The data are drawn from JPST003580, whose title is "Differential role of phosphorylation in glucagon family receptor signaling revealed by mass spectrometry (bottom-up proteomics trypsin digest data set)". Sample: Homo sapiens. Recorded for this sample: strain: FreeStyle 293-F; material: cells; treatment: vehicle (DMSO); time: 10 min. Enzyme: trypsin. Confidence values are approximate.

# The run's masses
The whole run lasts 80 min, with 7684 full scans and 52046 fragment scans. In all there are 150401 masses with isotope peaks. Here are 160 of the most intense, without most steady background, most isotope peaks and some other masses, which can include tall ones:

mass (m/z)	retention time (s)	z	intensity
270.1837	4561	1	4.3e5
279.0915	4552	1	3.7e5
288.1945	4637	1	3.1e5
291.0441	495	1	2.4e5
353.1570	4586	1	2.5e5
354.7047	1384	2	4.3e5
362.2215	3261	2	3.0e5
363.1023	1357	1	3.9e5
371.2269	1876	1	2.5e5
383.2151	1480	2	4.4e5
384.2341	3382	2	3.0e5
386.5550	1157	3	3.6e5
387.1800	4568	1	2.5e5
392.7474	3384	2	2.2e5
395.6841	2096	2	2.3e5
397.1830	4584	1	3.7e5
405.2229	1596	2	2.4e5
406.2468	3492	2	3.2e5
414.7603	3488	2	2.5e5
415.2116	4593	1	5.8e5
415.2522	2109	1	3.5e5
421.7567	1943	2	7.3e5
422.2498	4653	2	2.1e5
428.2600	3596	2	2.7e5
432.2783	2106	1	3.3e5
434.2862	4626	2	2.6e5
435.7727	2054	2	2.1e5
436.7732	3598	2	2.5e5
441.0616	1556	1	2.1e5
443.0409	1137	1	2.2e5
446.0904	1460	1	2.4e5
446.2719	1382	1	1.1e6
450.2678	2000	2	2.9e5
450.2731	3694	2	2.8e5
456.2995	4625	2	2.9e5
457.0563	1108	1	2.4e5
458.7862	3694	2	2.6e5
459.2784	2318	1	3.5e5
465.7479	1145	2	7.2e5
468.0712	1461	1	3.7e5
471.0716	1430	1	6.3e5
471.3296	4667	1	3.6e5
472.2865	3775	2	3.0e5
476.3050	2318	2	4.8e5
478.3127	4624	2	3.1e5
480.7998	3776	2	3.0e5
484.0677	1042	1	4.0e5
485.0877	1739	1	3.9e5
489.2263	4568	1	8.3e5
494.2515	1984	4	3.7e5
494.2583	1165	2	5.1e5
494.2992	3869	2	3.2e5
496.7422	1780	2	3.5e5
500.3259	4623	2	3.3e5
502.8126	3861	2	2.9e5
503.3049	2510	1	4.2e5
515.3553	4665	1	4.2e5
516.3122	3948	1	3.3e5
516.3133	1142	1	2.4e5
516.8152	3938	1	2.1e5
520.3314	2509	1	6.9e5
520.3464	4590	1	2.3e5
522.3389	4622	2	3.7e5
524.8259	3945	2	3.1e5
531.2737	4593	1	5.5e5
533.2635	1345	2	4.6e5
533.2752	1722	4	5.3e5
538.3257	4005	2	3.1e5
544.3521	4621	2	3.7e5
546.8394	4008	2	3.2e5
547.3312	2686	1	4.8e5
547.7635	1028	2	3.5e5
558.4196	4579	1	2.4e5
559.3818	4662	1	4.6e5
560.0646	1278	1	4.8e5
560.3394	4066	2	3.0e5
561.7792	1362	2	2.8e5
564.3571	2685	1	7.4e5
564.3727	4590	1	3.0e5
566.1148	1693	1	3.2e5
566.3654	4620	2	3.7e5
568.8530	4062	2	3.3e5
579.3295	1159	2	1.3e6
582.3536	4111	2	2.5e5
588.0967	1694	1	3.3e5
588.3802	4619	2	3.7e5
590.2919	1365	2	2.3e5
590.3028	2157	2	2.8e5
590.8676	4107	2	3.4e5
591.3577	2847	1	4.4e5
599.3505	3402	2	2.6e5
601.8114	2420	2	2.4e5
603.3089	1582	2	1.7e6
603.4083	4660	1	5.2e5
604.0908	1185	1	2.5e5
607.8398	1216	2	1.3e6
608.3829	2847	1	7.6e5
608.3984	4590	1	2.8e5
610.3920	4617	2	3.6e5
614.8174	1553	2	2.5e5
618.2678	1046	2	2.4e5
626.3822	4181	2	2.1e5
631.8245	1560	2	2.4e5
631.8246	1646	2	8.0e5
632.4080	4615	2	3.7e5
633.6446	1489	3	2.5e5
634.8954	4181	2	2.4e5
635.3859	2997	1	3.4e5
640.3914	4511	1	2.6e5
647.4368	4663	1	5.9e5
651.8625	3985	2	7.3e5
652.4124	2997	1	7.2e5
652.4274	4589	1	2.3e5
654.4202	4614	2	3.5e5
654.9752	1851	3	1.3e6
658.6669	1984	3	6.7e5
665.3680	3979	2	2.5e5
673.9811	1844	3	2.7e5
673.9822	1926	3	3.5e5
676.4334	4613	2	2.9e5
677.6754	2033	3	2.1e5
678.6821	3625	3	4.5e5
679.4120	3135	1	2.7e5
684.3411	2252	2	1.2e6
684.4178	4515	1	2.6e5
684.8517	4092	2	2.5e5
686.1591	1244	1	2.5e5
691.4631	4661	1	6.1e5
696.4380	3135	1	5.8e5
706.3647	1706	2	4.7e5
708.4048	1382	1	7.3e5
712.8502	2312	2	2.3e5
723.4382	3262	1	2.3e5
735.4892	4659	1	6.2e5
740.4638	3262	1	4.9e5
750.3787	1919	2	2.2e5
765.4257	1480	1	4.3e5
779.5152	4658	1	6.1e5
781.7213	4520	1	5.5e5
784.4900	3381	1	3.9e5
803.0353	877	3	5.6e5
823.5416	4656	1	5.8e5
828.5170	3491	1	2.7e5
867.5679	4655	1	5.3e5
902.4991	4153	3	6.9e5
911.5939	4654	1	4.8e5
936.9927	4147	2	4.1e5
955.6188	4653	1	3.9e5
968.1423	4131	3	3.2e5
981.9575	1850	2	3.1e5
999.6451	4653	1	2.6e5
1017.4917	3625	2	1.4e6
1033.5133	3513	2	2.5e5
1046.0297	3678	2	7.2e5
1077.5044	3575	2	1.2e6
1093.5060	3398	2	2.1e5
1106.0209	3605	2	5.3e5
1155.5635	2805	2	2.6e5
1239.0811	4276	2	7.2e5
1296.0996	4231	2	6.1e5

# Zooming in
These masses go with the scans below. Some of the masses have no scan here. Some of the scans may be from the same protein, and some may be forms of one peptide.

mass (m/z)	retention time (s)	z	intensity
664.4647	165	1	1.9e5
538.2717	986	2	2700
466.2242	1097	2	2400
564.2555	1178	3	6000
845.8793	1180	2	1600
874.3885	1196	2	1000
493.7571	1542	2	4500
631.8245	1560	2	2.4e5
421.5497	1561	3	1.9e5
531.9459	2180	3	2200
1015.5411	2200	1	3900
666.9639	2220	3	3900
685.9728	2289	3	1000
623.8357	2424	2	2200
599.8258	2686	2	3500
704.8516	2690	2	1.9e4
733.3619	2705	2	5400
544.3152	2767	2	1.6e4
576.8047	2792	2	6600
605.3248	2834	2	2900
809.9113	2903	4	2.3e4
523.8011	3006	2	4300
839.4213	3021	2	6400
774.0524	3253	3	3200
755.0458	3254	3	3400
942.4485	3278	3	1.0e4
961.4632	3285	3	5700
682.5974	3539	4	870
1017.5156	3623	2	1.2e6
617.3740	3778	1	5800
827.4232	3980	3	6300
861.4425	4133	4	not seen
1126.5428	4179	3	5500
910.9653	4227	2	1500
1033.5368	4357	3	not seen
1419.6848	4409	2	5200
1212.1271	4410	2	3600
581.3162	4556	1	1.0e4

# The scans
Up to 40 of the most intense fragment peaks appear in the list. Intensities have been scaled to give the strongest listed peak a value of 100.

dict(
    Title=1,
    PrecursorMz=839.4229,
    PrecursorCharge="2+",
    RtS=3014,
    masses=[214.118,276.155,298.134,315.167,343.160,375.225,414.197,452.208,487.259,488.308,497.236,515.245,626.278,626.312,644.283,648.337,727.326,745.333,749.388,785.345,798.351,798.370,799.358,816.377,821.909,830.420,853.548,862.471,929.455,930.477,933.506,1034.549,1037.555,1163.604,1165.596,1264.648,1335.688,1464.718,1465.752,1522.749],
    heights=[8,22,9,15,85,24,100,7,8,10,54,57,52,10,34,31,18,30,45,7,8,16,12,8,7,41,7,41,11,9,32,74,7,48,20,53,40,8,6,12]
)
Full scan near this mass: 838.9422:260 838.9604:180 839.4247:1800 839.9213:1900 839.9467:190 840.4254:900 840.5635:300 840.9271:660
First choice: [Carbamidomethyl]-VGEATETALTC[Carbamidomethyl]LVEK
Chance of being right: 0.75
Source protein: Sarcoplasmic/endoplasmic reticulum calcium ATPase 2 (ATP2A2, P16615) (or a close relative), if the peptide is right
Peak annotations: b2 (214.118), y2 (276.155), a3 (315.167), b3 (343.160), y3 (375.225), b4 (414.197), y4 (488.308), b5-H2O (497.236), b5 (515.245), b6-H2O (626.278), b6 (644.283), y5 (648.337), b7-H2O (727.326), b7 (745.333), y6 (749.388), b8-H2O (798.370), b8 (816.377), precursor-H2O++ (830.420), y7 (862.471), b9 (929.455), y8 (933.506), y9 (1034.549), y10 (1163.604), y11 (1264.648), y12 (1335.688), y13 (1464.718)

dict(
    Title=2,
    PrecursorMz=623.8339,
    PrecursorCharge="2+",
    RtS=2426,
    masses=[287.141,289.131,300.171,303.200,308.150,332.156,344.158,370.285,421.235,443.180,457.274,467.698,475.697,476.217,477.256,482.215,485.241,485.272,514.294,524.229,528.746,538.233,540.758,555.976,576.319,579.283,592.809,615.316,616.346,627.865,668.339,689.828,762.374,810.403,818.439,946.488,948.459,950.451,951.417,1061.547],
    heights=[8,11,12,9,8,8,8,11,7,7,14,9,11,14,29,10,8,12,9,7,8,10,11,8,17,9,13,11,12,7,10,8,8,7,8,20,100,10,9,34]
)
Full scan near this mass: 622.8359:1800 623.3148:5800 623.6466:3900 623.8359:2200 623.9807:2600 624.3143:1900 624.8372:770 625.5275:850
First choice: [Carbamidomethyl]-KLGEWVGLC[Carbamidomethyl]K
Chance of being right: 0.85
Source protein: Small ribosomal subunit protein eS12 (RPS12, P25398)
Peak annotations: y2-H2O (289.131), y4 (477.256), b4 (485.272), y5 (576.319), precursor-NH3++ (615.316), y8 (948.459), y9 (1061.547)

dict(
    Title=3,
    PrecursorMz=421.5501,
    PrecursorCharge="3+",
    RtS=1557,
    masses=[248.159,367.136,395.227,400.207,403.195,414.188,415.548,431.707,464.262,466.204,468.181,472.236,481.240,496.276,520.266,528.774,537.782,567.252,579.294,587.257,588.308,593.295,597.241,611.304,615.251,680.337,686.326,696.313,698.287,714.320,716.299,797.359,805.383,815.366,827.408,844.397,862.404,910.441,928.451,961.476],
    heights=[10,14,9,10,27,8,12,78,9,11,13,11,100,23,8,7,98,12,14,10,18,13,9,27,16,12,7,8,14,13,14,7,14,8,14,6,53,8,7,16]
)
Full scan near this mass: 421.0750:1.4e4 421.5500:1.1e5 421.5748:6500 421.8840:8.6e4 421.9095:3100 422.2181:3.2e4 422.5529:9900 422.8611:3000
First choice: STLVGH[Carbamidomethyl]DTFTK
Chance of being right: 0.90
Source protein: Streptavidin (P22629, Streptomyces avidinii), a common contaminant
Peak annotations: y2 (248.159), int(GH[Carbamidomethyl]D) (367.136), y3 (395.227), y6++ (403.195), precursor-H2O+++ (415.548), y7++ (431.707), int(LVGH[Carbamidomethyl]) (464.262), int(VGH[Carbamidomethyl]D) (466.204), int(GH[Carbamidomethyl]DT) (468.181), y8-H2O++ (472.236), y8++ (481.240), y4 (496.276), y9-H2O++ (528.774), y9++ (537.782), y10++ (588.308), y5-H2O (593.295), y5 (611.304), y6 (805.383), y7-H2O (844.397), y7 (862.404), y8 (961.476)

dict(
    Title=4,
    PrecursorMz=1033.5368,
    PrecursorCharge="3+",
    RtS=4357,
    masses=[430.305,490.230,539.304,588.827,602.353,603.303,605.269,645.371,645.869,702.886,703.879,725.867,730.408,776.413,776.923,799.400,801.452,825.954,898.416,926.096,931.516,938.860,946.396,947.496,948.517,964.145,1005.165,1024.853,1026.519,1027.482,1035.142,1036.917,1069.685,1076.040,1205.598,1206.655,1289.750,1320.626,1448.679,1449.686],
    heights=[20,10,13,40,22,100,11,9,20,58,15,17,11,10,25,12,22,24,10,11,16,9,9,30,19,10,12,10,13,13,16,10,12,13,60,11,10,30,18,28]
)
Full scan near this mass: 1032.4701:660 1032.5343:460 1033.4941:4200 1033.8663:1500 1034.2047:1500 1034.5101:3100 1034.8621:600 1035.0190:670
First choice: LWH[Carbamidomethyl]QLTLQVLDFVQDPC[Carbamidomethyl]FAQGDGLIK
Chance of being right: 0.35
Alternatives: [Carbamidomethyl]-LWHQLTLQVLDFVQDPC[Carbamidomethyl]FAQGDGLIK 0.15
Source protein: 26S proteasome non-ATPase regulatory subunit 13 (PSMD13, Q9UNM6), if the peptide is right
Peak annotations (best match): y4 (430.305), int(DFVQ) (490.230), b8++ (539.304), b9++ (588.827), y6 (602.353), y11++ (603.303), b10++ (645.371), b11++ (702.886), y7 (730.408), b12++ (776.413), y8 (801.452), b13++ (825.954), b7-H2O (931.516), b15++ (947.496), y9 (948.517), b17++ (1076.040), y11 (1205.598), b10 (1289.750), y12 (1320.626), y13 (1448.679), y13 iso1 (1449.686)

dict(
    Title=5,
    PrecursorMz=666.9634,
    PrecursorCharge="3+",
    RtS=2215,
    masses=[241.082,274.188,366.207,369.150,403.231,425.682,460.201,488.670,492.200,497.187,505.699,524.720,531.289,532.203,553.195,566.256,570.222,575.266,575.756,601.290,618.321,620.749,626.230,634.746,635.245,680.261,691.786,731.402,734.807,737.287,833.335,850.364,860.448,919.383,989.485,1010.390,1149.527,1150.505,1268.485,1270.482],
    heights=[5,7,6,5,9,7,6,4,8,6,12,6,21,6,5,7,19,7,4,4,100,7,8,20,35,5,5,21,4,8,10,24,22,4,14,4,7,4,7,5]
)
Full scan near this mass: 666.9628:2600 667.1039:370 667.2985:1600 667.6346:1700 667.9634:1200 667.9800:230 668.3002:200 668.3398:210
First choice: NPC[Carbamidomethyl]HNGGLC[Carbamidomethyl]EEISQEVR
Chance of being right: 0.99
Source protein: Lactadherin (MFGE8, Q08431)
Peak annotations: y2 (274.188), y6++ (366.207), b7++ (369.150), y3 (403.231), b8++ (425.682), b9-NH3++ (497.187), b9++ (505.699), y4 (531.289), y9-H2O++ (566.256), b10++ (570.222), y9++ (575.266), y5-NH3 (601.290), y5 (618.321), b11-NH3++ (626.230), b11++ (634.746), b6 (680.261), y6 (731.402), b13++ (734.807), b7 (737.287), b8-NH3 (833.335), b8 (850.364), y7 (860.448), y8 (989.485), b9 (1010.390), y9 (1149.527), b11 (1268.485)

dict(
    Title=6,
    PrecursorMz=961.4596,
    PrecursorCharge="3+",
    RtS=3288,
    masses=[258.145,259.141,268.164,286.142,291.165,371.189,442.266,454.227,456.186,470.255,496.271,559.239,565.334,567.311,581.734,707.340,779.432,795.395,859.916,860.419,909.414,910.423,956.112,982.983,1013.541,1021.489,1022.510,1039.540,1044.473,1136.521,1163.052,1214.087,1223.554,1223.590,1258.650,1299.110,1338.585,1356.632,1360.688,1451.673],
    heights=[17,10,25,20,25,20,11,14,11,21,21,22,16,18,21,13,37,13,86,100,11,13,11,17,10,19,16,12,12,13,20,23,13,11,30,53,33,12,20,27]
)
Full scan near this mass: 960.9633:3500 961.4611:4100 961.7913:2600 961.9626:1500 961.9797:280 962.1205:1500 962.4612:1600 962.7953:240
First choice: [Carbamidomethyl]-VEGDTC[Carbamidomethyl]SLNEFTITGSTYAPIGEVHK
Chance of being right: 0.30
Alternatives: VE[Carbamidomethyl]GDTC[Carbamidomethyl]SLNEFTITGSTYAPIGEVHK 0.05
Source protein: Sarcoplasmic/endoplasmic reticulum calcium ATPase 2 (ATP2A2, P16615), if the peptide is right
Peak annotations (best match): a2 (258.145), int(PIG) (268.164), b2 (286.142), b5 (559.239), y7 (779.432), y9 (1013.541), y12 (1258.650), y24++ (1299.110)

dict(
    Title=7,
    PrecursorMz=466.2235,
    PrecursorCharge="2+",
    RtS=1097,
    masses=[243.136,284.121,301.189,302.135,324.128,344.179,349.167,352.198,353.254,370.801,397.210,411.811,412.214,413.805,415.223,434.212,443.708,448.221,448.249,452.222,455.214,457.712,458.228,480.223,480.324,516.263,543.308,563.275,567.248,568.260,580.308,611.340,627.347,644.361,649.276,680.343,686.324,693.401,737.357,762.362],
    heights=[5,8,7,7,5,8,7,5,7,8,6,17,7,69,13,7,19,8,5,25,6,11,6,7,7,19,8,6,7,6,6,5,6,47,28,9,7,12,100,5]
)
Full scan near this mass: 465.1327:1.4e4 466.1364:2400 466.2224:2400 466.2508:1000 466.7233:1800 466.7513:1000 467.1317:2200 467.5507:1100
First choice: [Carbamidomethyl]-HGLDNYR
Chance of being right: 0.60
Alternatives: H[Carbamidomethyl]GLDNYR 0.25
Source protein: Lysozyme C (LYZ, P00698, Gallus gallus), a common contaminant
Peak annotations (best match): y3-H2O (434.212), y3 (452.222), precursor-NH3++ (457.712), b4 (480.223), y4 (567.248), y5 (680.343), y6 (737.357)

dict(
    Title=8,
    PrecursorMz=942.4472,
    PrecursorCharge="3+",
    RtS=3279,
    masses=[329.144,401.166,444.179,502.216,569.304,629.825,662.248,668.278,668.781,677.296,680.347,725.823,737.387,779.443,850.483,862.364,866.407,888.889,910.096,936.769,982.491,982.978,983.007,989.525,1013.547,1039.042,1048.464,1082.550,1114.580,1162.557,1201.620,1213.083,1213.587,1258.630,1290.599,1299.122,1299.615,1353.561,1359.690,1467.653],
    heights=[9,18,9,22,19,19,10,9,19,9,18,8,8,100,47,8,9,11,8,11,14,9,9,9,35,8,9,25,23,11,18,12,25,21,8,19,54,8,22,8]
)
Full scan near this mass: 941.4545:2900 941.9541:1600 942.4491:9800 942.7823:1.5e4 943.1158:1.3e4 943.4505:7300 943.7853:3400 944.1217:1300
First choice: VEGDTC[Carbamidomethyl]SLNEFTITGSTYAPIGEVHK
Chance of being right: 0.99
Source protein: Sarcoplasmic/endoplasmic reticulum calcium ATPase 2 (ATP2A2, P16615)
Peak annotations: b4 (401.166), b5 (502.216), y5 (569.304), y12++ (629.825), b6 (662.248), y13++ (680.347), y7 (779.443), y8 (850.483), b8 (862.364), y24+++ (866.407), precursor-NH3+++ (936.769), y18++ (982.491), y9 (1013.547), y19++ (1039.042), y20++ (1082.550), y10 (1114.580), y21++ (1162.557), y11 (1201.620), y22++ (1213.083), y22++ iso1 (1213.587), y12 (1258.630), y24-NH3++ (1290.599), y24++ (1299.122), y24++ iso1 (1299.615), b12 (1353.561), y13 (1359.690)

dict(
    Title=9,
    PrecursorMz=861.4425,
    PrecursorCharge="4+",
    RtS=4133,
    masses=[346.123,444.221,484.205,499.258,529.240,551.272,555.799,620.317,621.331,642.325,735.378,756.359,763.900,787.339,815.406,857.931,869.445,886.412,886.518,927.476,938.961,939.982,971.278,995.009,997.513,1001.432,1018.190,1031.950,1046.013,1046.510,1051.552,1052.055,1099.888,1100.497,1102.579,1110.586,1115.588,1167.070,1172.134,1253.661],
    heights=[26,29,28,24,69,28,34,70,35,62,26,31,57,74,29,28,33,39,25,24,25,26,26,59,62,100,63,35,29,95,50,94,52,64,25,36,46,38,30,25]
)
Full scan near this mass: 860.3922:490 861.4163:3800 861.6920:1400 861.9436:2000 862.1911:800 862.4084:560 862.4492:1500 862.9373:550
First choice: DYIHINIGALELSANHNILQIVDVC[Carbamidomethyl]HDVEK
Chance of being right: 0.99
Source protein: Probable ATP-dependent RNA helicase DDX5 (DDX5, P17844)
Peak annotations: b9++ (499.258), b4 (529.240), b10++ (555.799), b11++ (620.317), b5 (642.325), y19+++ (735.378), b6 (756.359), y6 (787.339), b7 (869.445), y7 (886.412), b18++ (995.009), b9 (997.513), y8 (1001.432), y18++ (1046.013), b19++ (1051.552), b19++ iso1 (1052.055), y9 (1100.497), y19++ (1102.579), b10 (1110.586), b20++ (1115.588), y20++ (1167.070), b21++ (1172.134)

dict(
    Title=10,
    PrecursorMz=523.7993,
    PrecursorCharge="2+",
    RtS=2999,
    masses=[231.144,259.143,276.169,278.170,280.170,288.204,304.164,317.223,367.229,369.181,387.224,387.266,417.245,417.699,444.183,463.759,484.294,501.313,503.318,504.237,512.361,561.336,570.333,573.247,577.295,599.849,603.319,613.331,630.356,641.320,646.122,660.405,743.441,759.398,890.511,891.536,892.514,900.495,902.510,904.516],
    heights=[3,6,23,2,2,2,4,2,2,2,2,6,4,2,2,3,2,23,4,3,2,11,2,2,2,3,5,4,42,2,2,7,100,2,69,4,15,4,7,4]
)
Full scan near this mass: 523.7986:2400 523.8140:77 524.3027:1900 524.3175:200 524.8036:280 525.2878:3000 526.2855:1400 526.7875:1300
First choice: [Carbamidomethyl]-VFLENVIR
Chance of being right: 0.85
Source protein: Histone H4 (H4C1, P62805)
Peak annotations: a2 (276.169), y2 (288.204), b2 (304.164), y3 (387.266), b3 (417.245), y4-NH3 (484.294), y4 (501.313), y5-NH3 (613.331), y5 (630.356), y6 (743.441), b6 (759.398), y7 (890.511)

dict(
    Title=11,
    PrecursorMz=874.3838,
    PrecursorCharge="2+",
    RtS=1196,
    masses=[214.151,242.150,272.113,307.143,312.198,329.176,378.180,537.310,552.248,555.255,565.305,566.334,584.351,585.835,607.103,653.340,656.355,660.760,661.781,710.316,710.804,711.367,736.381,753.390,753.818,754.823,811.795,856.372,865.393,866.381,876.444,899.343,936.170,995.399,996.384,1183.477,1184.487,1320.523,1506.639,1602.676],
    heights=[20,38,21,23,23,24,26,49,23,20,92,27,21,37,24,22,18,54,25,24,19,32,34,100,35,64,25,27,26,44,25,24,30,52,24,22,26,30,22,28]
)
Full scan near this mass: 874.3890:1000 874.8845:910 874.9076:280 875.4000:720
First choice: [Carbamidomethyl]-AISVHSTPEGC[Carbamidomethyl]SSAC[Carbamidomethyl]K
Chance of being right: 0.70
Source protein: Insulin-like growth factor 2 mRNA-binding protein 1 (IGF2BP1, Q9NZI8), if the peptide is right
Peak annotations: b2 (242.150), y2 (307.143), b3 (329.176), y3 (378.180), a5 (537.310), y5 (552.248), b5 (565.305), y12++ (660.760), y13++ (710.316), b7 (753.390), y14++ (753.818), precursor-H2O++ (865.393), y9 (995.399), y11 (1183.477), y11 iso1 (1184.487), y12 (1320.523), y14 (1506.639), y15-NH3 (1602.676)

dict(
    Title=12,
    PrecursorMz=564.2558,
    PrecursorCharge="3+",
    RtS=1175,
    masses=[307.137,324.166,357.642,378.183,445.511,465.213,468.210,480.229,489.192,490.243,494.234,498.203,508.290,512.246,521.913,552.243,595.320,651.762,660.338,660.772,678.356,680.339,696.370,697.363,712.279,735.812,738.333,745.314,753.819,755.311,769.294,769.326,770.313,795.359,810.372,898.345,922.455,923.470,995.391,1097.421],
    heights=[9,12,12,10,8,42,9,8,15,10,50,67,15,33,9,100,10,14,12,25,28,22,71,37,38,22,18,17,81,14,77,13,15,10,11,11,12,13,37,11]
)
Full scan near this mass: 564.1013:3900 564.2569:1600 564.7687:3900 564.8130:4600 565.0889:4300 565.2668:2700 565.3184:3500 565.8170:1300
First choice: AISVHSTPEGC[Carbamidomethyl]SSAC[Carbamidomethyl]K
Chance of being right: 0.99
Source protein: Insulin-like growth factor 2 mRNA-binding protein 1 (IGF2BP1, Q9NZI8)
Peak annotations: y2 (307.137), int(SVH) (324.166), y3 (378.183), y4 (465.213), y9-H2O++ (489.192), b10++ (490.243), y9++ (498.203), b5 (508.290), y5 (552.243), b6 (595.320), y12-H2O++ (651.762), y12++ (660.772), b7-H2O (678.356), b7 (696.370), y6 (712.279), y14-NH3++ (745.314), y14++ (753.819), y7 (769.294), y15++ (810.372), y8 (898.345), b9 (922.455), y9 (995.391)

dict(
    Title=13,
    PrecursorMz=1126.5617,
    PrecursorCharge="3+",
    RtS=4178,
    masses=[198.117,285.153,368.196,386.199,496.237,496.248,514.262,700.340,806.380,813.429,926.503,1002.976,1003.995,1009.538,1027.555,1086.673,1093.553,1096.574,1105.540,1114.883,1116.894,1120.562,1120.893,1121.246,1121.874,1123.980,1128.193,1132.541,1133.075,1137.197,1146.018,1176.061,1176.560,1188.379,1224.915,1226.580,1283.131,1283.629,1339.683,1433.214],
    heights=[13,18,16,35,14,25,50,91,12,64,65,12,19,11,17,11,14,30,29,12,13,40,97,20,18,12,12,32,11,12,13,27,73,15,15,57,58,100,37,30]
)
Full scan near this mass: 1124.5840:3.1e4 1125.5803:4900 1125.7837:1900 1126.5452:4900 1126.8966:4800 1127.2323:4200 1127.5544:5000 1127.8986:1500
First choice: SDLRPMLYEAIC[Carbamidomethyl]NLLQDQDLVVRIETATT
Chance of being right: 0.60
Source protein: Importin-11 (IPO11, Q9UI26), if the peptide is right
Peak annotations: b5++ (285.153), b6 (700.340), b7 (813.429), b9 (1105.540), precursor-H2O+++ (1120.562), precursor-NH3+++ (1120.893), b10 (1176.560), y22++ (1283.131), y22++ iso1 (1283.629), y23++ (1339.683)

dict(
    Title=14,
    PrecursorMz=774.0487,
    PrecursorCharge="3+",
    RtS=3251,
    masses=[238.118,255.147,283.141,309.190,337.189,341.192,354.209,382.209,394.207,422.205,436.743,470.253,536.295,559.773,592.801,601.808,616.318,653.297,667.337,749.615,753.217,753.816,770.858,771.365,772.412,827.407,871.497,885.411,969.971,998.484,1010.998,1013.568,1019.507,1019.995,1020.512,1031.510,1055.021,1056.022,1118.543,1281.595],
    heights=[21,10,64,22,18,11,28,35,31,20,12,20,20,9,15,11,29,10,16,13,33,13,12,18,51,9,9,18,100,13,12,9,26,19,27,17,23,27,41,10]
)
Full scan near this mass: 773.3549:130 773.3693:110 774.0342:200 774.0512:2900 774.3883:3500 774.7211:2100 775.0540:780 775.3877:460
First choice: [Carbamidomethyl]-GPAVGIDLGTTYSC[Carbamidomethyl]VGVFQHGK
Chance of being right: 0.70
Source protein: Heat shock cognate 71 kDa protein (HSPA8, P11142), if the peptide is right
Peak annotations: a3 (255.147), b3 (283.141), y3 (341.192), b4 (382.209), y10++ (559.773), y5 (616.318), b7 (667.337), y14++ (770.858), y14++ iso1 (771.365), y7 (772.412), y15++ (827.407), y18++ (969.971), y19-NH3++ (1010.998), y19++ (1019.507), y9 (1031.510), y20++ (1055.021), y10 (1118.543), y11 (1281.595)

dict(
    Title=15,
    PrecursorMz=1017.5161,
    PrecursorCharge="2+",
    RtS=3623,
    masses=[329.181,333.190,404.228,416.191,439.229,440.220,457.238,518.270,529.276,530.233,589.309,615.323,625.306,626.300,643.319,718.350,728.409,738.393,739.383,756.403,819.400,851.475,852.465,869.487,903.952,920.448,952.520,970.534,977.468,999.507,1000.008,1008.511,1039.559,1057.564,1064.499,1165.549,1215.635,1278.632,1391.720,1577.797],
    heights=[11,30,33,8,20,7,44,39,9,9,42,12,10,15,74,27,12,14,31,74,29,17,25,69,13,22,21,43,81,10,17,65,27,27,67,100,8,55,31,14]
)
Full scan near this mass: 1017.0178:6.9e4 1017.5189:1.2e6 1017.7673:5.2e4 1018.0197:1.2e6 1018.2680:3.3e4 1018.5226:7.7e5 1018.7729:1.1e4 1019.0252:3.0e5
First choice: INTQWLLTSGTTEANAWK
Chance of being right: 0.99
Source protein: Streptavidin (P22629, Streptomyces avidinii), a common contaminant
Peak annotations: b3 (329.181), y2 (333.190), y3 (404.228), int(TQW) (416.191), b4-H2O (439.229), b4 (457.238), y4 (518.270), int(TQWL) (529.276), int(NTQW) (530.233), y5 (589.309), a5 (615.323), b5-H2O (625.306), b5 (643.319), y6 (718.350), a6 (728.409), b6-H2O (738.393), b6-NH3 (739.383), b6 (756.403), y7 (819.400), b7-H2O (851.475), b7-NH3 (852.465), b7 (869.487), y16++ (903.952), y8 (920.448), b8-H2O (952.520), b8 (970.534), y9 (977.468), precursor-H2O++ (1008.511), b9-H2O (1039.559), b9 (1057.564), y10 (1064.499), y11 (1165.549), b11 (1215.635), y12 (1278.632), y13 (1391.720), y14 (1577.797)

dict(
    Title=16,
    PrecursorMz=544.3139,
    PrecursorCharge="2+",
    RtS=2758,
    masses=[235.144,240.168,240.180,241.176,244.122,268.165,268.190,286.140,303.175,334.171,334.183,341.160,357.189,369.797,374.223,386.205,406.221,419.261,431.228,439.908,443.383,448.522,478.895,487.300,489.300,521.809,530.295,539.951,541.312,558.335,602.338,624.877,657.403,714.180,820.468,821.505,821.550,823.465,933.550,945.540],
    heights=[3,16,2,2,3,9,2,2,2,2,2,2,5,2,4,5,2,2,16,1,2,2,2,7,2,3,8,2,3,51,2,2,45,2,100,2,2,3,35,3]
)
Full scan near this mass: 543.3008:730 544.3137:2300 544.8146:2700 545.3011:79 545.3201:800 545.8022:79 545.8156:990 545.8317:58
First choice: [Carbamidomethyl]-SGLSKAPSRK
Chance of being right: 0.30
Source protein: Keratin, type II cytoskeletal 80 (KRT80, Q6KB66) (or a close relative), a common contaminant, if the peptide is right
Peak annotations: y4 (487.300), b5 (530.295), y5-NH3 (541.312), y5 (558.335)

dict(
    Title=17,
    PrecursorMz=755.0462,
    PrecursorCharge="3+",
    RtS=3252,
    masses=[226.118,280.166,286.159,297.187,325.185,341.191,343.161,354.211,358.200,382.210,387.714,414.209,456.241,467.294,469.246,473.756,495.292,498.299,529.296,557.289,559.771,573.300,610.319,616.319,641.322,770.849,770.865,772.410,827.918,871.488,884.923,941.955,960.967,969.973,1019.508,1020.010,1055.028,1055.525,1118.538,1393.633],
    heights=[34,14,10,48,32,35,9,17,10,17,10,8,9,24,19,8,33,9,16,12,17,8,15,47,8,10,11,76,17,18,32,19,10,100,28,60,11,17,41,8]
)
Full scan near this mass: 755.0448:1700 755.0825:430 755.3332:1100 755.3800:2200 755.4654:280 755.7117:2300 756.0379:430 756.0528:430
First choice: GPAVGIDLGTTYSC[Carbamidomethyl]VGVFQHGK
Chance of being right: 0.99
Source protein: Heat shock cognate 71 kDa protein (HSPA8, P11142)
Peak annotations: b3 (226.118), b4 (325.185), y3 (341.191), a5 (354.211), y6++ (358.200), b5 (382.210), a6 (467.294), y4 (469.246), b6 (495.292), y10++ (559.771), b7 (610.319), y5 (616.319), y14++ (770.865), y7 (772.410), y8 (871.488), y16++ (884.923), y18-H2O++ (960.967), y18++ (969.973), y19++ (1019.508), y19++ iso1 (1020.010), y20++ (1055.028), y20++ iso1 (1055.525), y10 (1118.538)

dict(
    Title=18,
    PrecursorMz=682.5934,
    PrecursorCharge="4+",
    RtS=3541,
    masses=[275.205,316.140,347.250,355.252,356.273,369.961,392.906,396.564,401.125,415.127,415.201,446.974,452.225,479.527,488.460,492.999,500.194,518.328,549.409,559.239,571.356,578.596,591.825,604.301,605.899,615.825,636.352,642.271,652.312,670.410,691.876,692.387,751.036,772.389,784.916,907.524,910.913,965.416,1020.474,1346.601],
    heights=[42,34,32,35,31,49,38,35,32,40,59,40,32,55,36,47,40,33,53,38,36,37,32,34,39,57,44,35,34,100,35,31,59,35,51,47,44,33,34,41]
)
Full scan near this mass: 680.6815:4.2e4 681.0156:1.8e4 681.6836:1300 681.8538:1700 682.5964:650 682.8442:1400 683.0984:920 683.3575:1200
First choice: KLISEVDSDGDGEISFQEFLTAAKK
Chance of being right: 0.90
Source protein: Calmodulin-like protein 5 (CALML5, Q9NZT1), a common contaminant
Peak annotations: y2 (275.205), y5 (518.328), b5 (571.356), y10++ (591.825), b6 (670.410), y12++ (691.876), y14++ (784.916), y8 (907.524), b17++ (910.913), y19-H2O++ (1020.474)

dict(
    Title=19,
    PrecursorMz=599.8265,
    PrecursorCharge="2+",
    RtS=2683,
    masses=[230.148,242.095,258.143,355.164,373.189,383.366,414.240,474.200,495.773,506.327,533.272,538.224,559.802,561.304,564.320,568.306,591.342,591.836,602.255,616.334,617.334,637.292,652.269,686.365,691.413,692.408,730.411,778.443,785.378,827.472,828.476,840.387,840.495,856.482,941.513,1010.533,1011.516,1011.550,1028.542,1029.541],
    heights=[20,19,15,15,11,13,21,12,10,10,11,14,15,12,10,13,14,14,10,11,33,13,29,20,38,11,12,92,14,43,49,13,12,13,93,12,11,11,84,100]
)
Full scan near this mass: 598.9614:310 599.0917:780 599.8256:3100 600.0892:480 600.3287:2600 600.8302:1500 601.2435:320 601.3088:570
First choice: [Carbamidomethyl]-ISYSGQFLVK
Chance of being right: 0.80
Source protein: Insulin-like growth factor 2 mRNA-binding protein 1 (IGF2BP1, Q9NZI8), if the peptide is right
Peak annotations: a2 (230.148), b2 (258.143), y4 (506.327), y6 (691.413), y7 (778.443), b7 (840.387), y8 (941.513), y9-H2O (1010.533), y9-NH3 (1011.516), y9 (1028.542), y9 iso1 (1029.541)

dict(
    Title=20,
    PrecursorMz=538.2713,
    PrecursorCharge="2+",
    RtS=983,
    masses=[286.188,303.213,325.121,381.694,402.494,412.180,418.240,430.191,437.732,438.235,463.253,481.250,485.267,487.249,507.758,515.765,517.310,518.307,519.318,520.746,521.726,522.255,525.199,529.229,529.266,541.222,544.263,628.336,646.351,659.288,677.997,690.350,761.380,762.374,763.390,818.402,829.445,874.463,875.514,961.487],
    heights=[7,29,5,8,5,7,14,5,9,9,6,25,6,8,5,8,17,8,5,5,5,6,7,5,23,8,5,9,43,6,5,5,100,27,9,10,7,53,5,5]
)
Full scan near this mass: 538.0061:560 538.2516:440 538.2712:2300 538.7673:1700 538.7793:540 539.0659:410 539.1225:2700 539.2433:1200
First choice: no peptide assigned

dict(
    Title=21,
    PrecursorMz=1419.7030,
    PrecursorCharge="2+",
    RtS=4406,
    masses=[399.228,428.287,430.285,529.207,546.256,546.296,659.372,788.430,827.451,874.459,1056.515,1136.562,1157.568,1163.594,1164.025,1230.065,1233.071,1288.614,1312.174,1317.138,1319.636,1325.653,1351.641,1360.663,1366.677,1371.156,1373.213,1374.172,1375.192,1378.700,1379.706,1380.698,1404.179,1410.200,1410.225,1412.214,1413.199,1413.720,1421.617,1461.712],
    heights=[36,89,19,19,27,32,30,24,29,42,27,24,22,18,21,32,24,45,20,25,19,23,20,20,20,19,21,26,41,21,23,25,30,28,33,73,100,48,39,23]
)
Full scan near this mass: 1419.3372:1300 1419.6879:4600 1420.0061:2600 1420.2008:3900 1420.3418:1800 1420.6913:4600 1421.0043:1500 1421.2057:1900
First choice: [Carbamidomethyl]-IVEFLQSFDEITAMTGDGVNDAPALK
Chance of being right: 0.40
Source protein: Sarcoplasmic/endoplasmic reticulum calcium ATPase 2 (ATP2A2, P16615), if the peptide is right
Peak annotations: b3 (399.228), y4 (428.287), b4 (546.296), b5 (659.372), y8 (827.451), b7 (874.459), y11 (1056.515), b9 (1136.562), y12 (1157.568), y13 (1288.614), y25-H2O++ (1325.653), b11-H2O (1360.663), b11 (1378.700), b11 iso1 (1379.706), b11 iso2 (1380.698), b12-H2O (1461.712)

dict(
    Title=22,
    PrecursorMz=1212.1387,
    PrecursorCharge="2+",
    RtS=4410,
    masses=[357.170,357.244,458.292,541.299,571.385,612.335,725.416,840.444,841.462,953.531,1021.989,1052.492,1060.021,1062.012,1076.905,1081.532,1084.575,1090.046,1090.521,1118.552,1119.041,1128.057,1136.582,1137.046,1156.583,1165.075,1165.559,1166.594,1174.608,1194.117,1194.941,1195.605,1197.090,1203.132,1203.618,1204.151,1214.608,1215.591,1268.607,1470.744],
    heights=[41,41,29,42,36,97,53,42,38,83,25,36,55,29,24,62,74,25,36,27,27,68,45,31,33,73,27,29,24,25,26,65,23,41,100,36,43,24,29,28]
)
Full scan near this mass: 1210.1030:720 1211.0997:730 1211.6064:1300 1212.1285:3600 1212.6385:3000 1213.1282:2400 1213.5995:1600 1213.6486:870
First choice: NLEALALDLMEPEQAVDLTLPK
Chance of being right: 0.90
Source protein: X-ray repair cross-complementing protein 6 (XRCC6, P12956)
Peak annotations: y3 (357.244), y4 (458.292), b5 (541.299), y5 (571.385), b6 (612.335), b7 (725.416), b8 (840.444), b9 (953.531), b10 (1084.575), y20-NH3++ (1090.046), b11-H2O (1195.605), precursor-H2O++ (1203.132), precursor-NH3++ (1203.618), y13 (1470.744)

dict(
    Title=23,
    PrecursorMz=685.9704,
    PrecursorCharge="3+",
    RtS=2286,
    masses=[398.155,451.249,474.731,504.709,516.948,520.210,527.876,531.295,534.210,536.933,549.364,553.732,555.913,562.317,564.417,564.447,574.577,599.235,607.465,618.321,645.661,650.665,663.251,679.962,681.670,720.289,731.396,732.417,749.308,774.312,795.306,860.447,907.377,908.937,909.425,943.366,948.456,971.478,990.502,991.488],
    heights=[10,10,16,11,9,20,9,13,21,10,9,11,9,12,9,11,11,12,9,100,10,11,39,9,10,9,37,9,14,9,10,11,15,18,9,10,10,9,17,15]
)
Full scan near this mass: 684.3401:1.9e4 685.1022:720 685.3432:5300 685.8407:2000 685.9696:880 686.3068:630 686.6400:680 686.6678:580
First choice: [Carbamidomethyl]-NPC[Carbamidomethyl]HNGGLC[Carbamidomethyl]EEISQEVR
Chance of being right: 0.20
Alternatives: NPC[Carbamidomethyl]H[Carbamidomethyl]NGGLC[Carbamidomethyl]EEISQEVR 0.10
Source protein: Lactadherin (MFGE8, Q08431), if the peptide is right
Peak annotations (best match): y4 (531.295), b9++ (534.210), y5 (618.321), b11++ (663.251), precursor-H2O+++ (679.962), y6 (731.396), y7 (860.447), b8 (907.377), y8-H2O (971.478)

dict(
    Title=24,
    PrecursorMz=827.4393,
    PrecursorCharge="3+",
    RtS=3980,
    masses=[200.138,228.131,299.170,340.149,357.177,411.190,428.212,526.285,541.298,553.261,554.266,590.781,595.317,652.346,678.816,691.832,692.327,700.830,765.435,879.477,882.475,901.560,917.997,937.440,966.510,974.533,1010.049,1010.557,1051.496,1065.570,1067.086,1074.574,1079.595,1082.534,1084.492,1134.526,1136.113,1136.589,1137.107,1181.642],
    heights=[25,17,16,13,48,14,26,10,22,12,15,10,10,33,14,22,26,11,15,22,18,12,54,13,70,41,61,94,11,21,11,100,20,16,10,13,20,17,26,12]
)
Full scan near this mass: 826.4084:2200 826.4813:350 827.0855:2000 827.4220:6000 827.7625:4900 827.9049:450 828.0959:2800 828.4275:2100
First choice: not identified

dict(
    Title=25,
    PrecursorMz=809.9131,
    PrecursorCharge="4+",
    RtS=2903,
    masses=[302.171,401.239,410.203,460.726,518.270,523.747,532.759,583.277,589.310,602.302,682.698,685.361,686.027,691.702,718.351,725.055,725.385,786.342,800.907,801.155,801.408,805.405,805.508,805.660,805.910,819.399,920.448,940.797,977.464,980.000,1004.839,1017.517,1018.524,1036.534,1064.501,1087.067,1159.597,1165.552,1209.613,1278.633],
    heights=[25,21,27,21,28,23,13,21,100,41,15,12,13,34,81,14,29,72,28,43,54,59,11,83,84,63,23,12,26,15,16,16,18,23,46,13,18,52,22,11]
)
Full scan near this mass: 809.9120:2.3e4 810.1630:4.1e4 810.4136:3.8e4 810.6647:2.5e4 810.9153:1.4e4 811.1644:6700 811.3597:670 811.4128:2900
First choice: unassigned

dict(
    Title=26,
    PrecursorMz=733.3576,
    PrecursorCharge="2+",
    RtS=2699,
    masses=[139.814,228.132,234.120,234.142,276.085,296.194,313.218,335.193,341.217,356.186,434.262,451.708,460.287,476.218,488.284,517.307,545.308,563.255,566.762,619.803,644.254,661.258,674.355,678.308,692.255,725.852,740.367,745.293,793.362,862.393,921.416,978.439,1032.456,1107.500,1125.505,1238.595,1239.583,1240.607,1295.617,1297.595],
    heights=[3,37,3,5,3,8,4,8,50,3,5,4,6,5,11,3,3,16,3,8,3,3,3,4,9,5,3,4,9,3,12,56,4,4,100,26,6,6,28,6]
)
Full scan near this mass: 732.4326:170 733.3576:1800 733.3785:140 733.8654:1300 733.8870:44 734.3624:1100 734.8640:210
First choice: [Carbamidomethyl]-IGIFGQDEDVTSK
Chance of being right: 0.85
Source protein: Sarcoplasmic/endoplasmic reticulum calcium ATPase 2 (ATP2A2, P16615)
Peak annotations: b2 (228.132), y2 (234.142), a3 (313.218), y3 (335.193), b3 (341.217), y4 (434.262), b4 (488.284), b5 (545.308), y10++ (563.255), y11++ (619.803), y7 (793.362), y8 (921.416), y9 (978.439), b9 (1032.456), y10-H2O (1107.500), y10 (1125.505), y11 (1238.595), y12 (1295.617)

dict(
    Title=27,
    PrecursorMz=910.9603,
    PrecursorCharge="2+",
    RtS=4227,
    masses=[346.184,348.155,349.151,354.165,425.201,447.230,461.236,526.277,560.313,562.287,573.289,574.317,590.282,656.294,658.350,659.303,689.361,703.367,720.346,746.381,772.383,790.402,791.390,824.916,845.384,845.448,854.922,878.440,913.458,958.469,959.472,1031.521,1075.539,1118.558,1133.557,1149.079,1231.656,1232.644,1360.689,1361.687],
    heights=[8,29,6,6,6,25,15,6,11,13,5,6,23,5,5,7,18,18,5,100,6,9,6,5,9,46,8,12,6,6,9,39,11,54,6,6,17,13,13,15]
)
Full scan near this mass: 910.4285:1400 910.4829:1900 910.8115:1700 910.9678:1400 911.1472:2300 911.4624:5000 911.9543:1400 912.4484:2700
First choice: AFELELSWVGELTNGR
Chance of being right: 0.99
Source protein: Proteasome subunit alpha type-3 (PSMA3, P25788)
Peak annotations: y3 (346.184), b3 (348.155), y4 (447.230), b4 (461.236), y5 (560.313), a5 (562.287), b5 (590.282), y6 (689.361), b6 (703.367), y7 (746.381), b7-H2O (772.383), b7 (790.402), y8 (845.448), b8-H2O (958.469), y9 (1031.521), b9 (1075.539), y10 (1118.558), y11 (1231.656), y12 (1360.689), y12 iso1 (1361.687)

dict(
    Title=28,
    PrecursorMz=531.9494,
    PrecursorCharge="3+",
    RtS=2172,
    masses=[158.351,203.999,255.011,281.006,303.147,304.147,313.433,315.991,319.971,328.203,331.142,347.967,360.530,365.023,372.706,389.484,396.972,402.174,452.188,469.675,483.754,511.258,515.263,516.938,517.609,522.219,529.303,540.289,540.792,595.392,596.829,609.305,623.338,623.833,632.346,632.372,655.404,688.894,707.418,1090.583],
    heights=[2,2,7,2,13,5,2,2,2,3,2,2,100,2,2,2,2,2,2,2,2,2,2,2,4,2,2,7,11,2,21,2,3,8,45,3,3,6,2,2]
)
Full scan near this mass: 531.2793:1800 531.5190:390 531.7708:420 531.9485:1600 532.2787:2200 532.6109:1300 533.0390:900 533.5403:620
First choice: [Carbamidomethyl]-C[Carbamidomethyl]LALATHDNPLRR
Chance of being right: 0.40
Source protein: Sarcoplasmic/endoplasmic reticulum calcium ATPase 2 (ATP2A2, P16615), if the peptide is right
Peak annotations: a2 (303.147), y5++ (328.203), b2 (331.142), b3 (402.174), b4 (515.263), y9++ (540.289), y10++ (596.829), y11-H2O++ (623.338), y11-NH3++ (623.833), y11++ (632.346), y5 (655.404), y12++ (688.894)

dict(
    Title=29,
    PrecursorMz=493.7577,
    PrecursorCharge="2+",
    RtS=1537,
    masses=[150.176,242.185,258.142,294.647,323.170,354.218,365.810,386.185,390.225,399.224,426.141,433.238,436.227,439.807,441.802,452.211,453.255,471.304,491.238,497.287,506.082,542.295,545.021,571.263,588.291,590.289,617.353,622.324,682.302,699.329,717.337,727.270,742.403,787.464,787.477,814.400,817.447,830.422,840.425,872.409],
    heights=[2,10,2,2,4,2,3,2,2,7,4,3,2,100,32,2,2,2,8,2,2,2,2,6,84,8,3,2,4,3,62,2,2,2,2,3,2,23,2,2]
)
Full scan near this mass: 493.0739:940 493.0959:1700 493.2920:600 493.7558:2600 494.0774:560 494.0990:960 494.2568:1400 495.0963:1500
First choice: [Carbamidomethyl]-VIEPGC[Carbamidomethyl]VR
Chance of being right: 0.90
Source protein: DnaJ homolog subfamily A member 2 (DNAJA2, O60884)
Peak annotations: a2 (242.185), y5++ (294.647), b3 (399.224), y4 (491.238), y5-NH3 (571.263), y5 (588.291), y6-H2O (699.329), y6 (717.337), y7 (830.422)

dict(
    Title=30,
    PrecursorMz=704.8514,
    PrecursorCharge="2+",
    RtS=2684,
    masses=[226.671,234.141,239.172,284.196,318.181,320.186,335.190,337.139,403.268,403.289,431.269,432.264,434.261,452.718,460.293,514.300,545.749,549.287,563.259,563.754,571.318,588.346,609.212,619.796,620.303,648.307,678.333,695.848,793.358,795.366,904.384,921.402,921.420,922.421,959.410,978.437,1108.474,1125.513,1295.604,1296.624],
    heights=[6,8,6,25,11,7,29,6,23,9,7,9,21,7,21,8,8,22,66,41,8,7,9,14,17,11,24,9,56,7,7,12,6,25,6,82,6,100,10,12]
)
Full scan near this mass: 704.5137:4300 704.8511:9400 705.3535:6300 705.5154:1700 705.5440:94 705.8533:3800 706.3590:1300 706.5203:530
Compared with scan 26, the neutral mass is about 57.01 Da lighter. Shared peaks include that scan's y4, y7, y8, y9, y10, y10++, y11++ and y12. Moved by the same mass: that scan's b3 to 284.196, b4 to 431.269.
First choice: IGIFGQDEDVTSK
Chance of being right: 0.99
Source protein: Sarcoplasmic/endoplasmic reticulum calcium ATPase 2 (ATP2A2, P16615)
Peak annotations: y2 (234.141), b3 (284.196), int(GIF) (318.181), y3 (335.190), a4 (403.268), b4 (431.269), y4 (434.261), y5 (549.287), y10++ (563.259), y11++ (619.796), y11++ iso1 (620.303), y12++ (648.307), y6 (678.333), precursor-H2O++ (695.848), y7 (793.358), y8-NH3 (904.384), y8 (921.420), y9 (978.437), y10-NH3 (1108.474), y10 (1125.513), y12 (1295.604)

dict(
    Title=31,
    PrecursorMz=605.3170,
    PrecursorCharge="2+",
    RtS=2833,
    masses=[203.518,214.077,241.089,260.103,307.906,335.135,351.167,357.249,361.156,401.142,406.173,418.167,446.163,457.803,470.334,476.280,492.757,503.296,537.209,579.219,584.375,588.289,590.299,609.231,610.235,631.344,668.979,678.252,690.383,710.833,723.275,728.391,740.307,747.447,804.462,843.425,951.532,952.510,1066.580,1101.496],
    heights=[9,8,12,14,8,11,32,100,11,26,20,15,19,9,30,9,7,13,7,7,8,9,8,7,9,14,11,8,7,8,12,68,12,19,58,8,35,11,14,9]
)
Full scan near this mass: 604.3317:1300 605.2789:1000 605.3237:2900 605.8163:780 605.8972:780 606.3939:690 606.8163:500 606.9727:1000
First choice: [Carbamidomethyl]-SNFGYNIPLK
Chance of being right: 0.75
Source protein: Proteasome subunit alpha type-3 (PSMA3, P25788), if the peptide is right
Peak annotations: b2-H2O (241.089), int(GYN) (335.135), y3 (357.249), b3 (406.173), b4-NH3 (446.163), y4 (470.334), y5 (584.375), b5-NH3 (609.231), b6-NH3 (723.275), b6 (740.307), y6 (747.447), y7 (804.462), y8 (951.532)

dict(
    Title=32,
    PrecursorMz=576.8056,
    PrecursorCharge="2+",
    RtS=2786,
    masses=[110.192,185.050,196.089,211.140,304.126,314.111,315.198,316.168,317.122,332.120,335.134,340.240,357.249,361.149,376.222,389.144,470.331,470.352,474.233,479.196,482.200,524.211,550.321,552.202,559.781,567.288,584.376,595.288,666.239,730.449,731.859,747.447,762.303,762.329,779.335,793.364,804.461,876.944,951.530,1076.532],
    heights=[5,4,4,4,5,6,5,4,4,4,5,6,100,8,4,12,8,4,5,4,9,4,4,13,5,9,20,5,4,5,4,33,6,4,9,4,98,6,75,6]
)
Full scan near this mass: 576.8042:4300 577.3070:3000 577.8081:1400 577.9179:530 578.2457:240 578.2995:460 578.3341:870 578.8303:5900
First choice: SNFGYNIPLK
Chance of being right: 0.99
Source protein: Proteasome subunit alpha type-3 (PSMA3, P25788)
Peak annotations: b3-NH3 (332.120), int(GYN) (335.134), y3 (357.249), b4-NH3 (389.144), y4 (470.331), int(NFGY) (482.200), b5-NH3 (552.202), y5 (584.376), y6 (747.447), b7-NH3 (779.335), y7 (804.461), y8 (951.530)

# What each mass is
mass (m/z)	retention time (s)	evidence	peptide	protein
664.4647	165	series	probably a PEG-type polymer or detergent, one of a series with steps of C2H4O	-
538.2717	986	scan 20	not assigned	-
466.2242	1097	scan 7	[Carbamidomethyl]-HGLDNYR (site uncertain)	LYZ of Gallus gallus, a contaminant
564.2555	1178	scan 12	AISVHSTPEGC[Carbamidomethyl]SSAC[Carbamidomethyl]K	IGF2BP1
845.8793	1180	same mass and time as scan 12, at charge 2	AISVHSTPEGC[Carbamidomethyl]SSAC[Carbamidomethyl]K	IGF2BP1
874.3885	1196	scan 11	[Carbamidomethyl]-AISVHSTPEGC[Carbamidomethyl]SSAC[Carbamidomethyl]K (uncertain)	IGF2BP1, if the peptide is right
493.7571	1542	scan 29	[Carbamidomethyl]-VIEPGC[Carbamidomethyl]VR	DNAJA2
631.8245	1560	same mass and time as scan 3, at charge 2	STLVGH[Carbamidomethyl]DTFTK	Streptavidin (P22629) of Streptomyces avidinii, a contaminant
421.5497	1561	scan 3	STLVGH[Carbamidomethyl]DTFTK	Streptavidin (P22629) of Streptomyces avidinii, a contaminant
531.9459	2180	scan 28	[Carbamidomethyl]-C[Carbamidomethyl]LALATHDNPLRR (only a guess)	ATP2A2, if the peptide is right
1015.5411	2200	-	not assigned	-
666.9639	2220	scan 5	NPC[Carbamidomethyl]HNGGLC[Carbamidomethyl]EEISQEVR	MFGE8
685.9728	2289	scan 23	[Carbamidomethyl]-NPC[Carbamidomethyl]HNGGLC[Carbamidomethyl]EEISQEVR (only a guess)	MFGE8, if the peptide is right
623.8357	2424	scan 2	[Carbamidomethyl]-KLGEWVGLC[Carbamidomethyl]K	RPS12
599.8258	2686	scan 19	[Carbamidomethyl]-ISYSGQFLVK (uncertain)	IGF2BP1, if the peptide is right
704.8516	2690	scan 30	IGIFGQDEDVTSK	ATP2A2
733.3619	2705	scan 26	[Carbamidomethyl]-IGIFGQDEDVTSK	ATP2A2
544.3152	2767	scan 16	[Carbamidomethyl]-SGLSKAPSRK (only a guess)	KRT80 (or a close relative), a contaminant, if the peptide is right
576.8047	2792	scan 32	SNFGYNIPLK	PSMA3
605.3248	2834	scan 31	[Carbamidomethyl]-SNFGYNIPLK (uncertain)	PSMA3, if the peptide is right
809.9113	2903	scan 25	not assigned	-
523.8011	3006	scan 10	[Carbamidomethyl]-VFLENVIR	H4C1
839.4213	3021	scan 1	[Carbamidomethyl]-VGEATETALTC[Carbamidomethyl]LVEK (uncertain)	ATP2A2 (or a close relative), if the peptide is right
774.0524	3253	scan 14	[Carbamidomethyl]-GPAVGIDLGTTYSC[Carbamidomethyl]VGVFQHGK (uncertain)	HSPA8, if the peptide is right
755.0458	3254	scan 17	GPAVGIDLGTTYSC[Carbamidomethyl]VGVFQHGK	HSPA8
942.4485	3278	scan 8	VEGDTC[Carbamidomethyl]SLNEFTITGSTYAPIGEVHK	ATP2A2
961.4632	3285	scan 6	[Carbamidomethyl]-VEGDTC[Carbamidomethyl]SLNEFTITGSTYAPIGEVHK (only a guess)	ATP2A2, if the peptide is right
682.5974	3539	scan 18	KLISEVDSDGDGEISFQEFLTAAKK	CALML5, a contaminant
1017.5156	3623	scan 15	INTQWLLTSGTTEANAWK	Streptavidin (P22629) of Streptomyces avidinii, a contaminant
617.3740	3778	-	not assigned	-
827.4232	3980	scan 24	not assigned	-
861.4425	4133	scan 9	DYIHINIGALELSANHNILQIVDVC[Carbamidomethyl]HDVEK	DDX5
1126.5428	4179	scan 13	SDLRPMLYEAIC[Carbamidomethyl]NLLQDQDLVVRIETATT (uncertain)	IPO11, if the peptide is right
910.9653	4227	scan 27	AFELELSWVGELTNGR	PSMA3
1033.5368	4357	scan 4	LWH[Carbamidomethyl]QLTLQVLDFVQDPC[Carbamidomethyl]FAQGDGLIK (only a guess)	PSMD13, if the peptide is right
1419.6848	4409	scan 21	[Carbamidomethyl]-IVEFLQSFDEITAMTGDGVNDAPALK (only a guess)	ATP2A2, if the peptide is right
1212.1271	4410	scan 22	NLEALALDLMEPEQAVDLTLPK	XRCC6
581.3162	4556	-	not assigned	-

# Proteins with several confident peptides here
- Scans 3 and 15: 2 peptides of Streptavidin (P22629, Streptomyces avidinii), a common contaminant. These scans cover residues 128-156 of its 183 residues.
- Scans 8, 26 and 30: 2 peptides of Sarcoplasmic/endoplasmic reticulum calcium ATPase 2 (ATP2A2, P16615). These scans cover residues 372-397 and 638-650 of its 1042 residues. Scans 1, 6, 21 and 28 may belong here too.
- Scans 27 and 32: 2 peptides of Proteasome subunit alpha type-3 (PSMA3, P25788). These scans cover residues 101-110 and 209-224 of its 255 residues. Scan 31 may belong here too.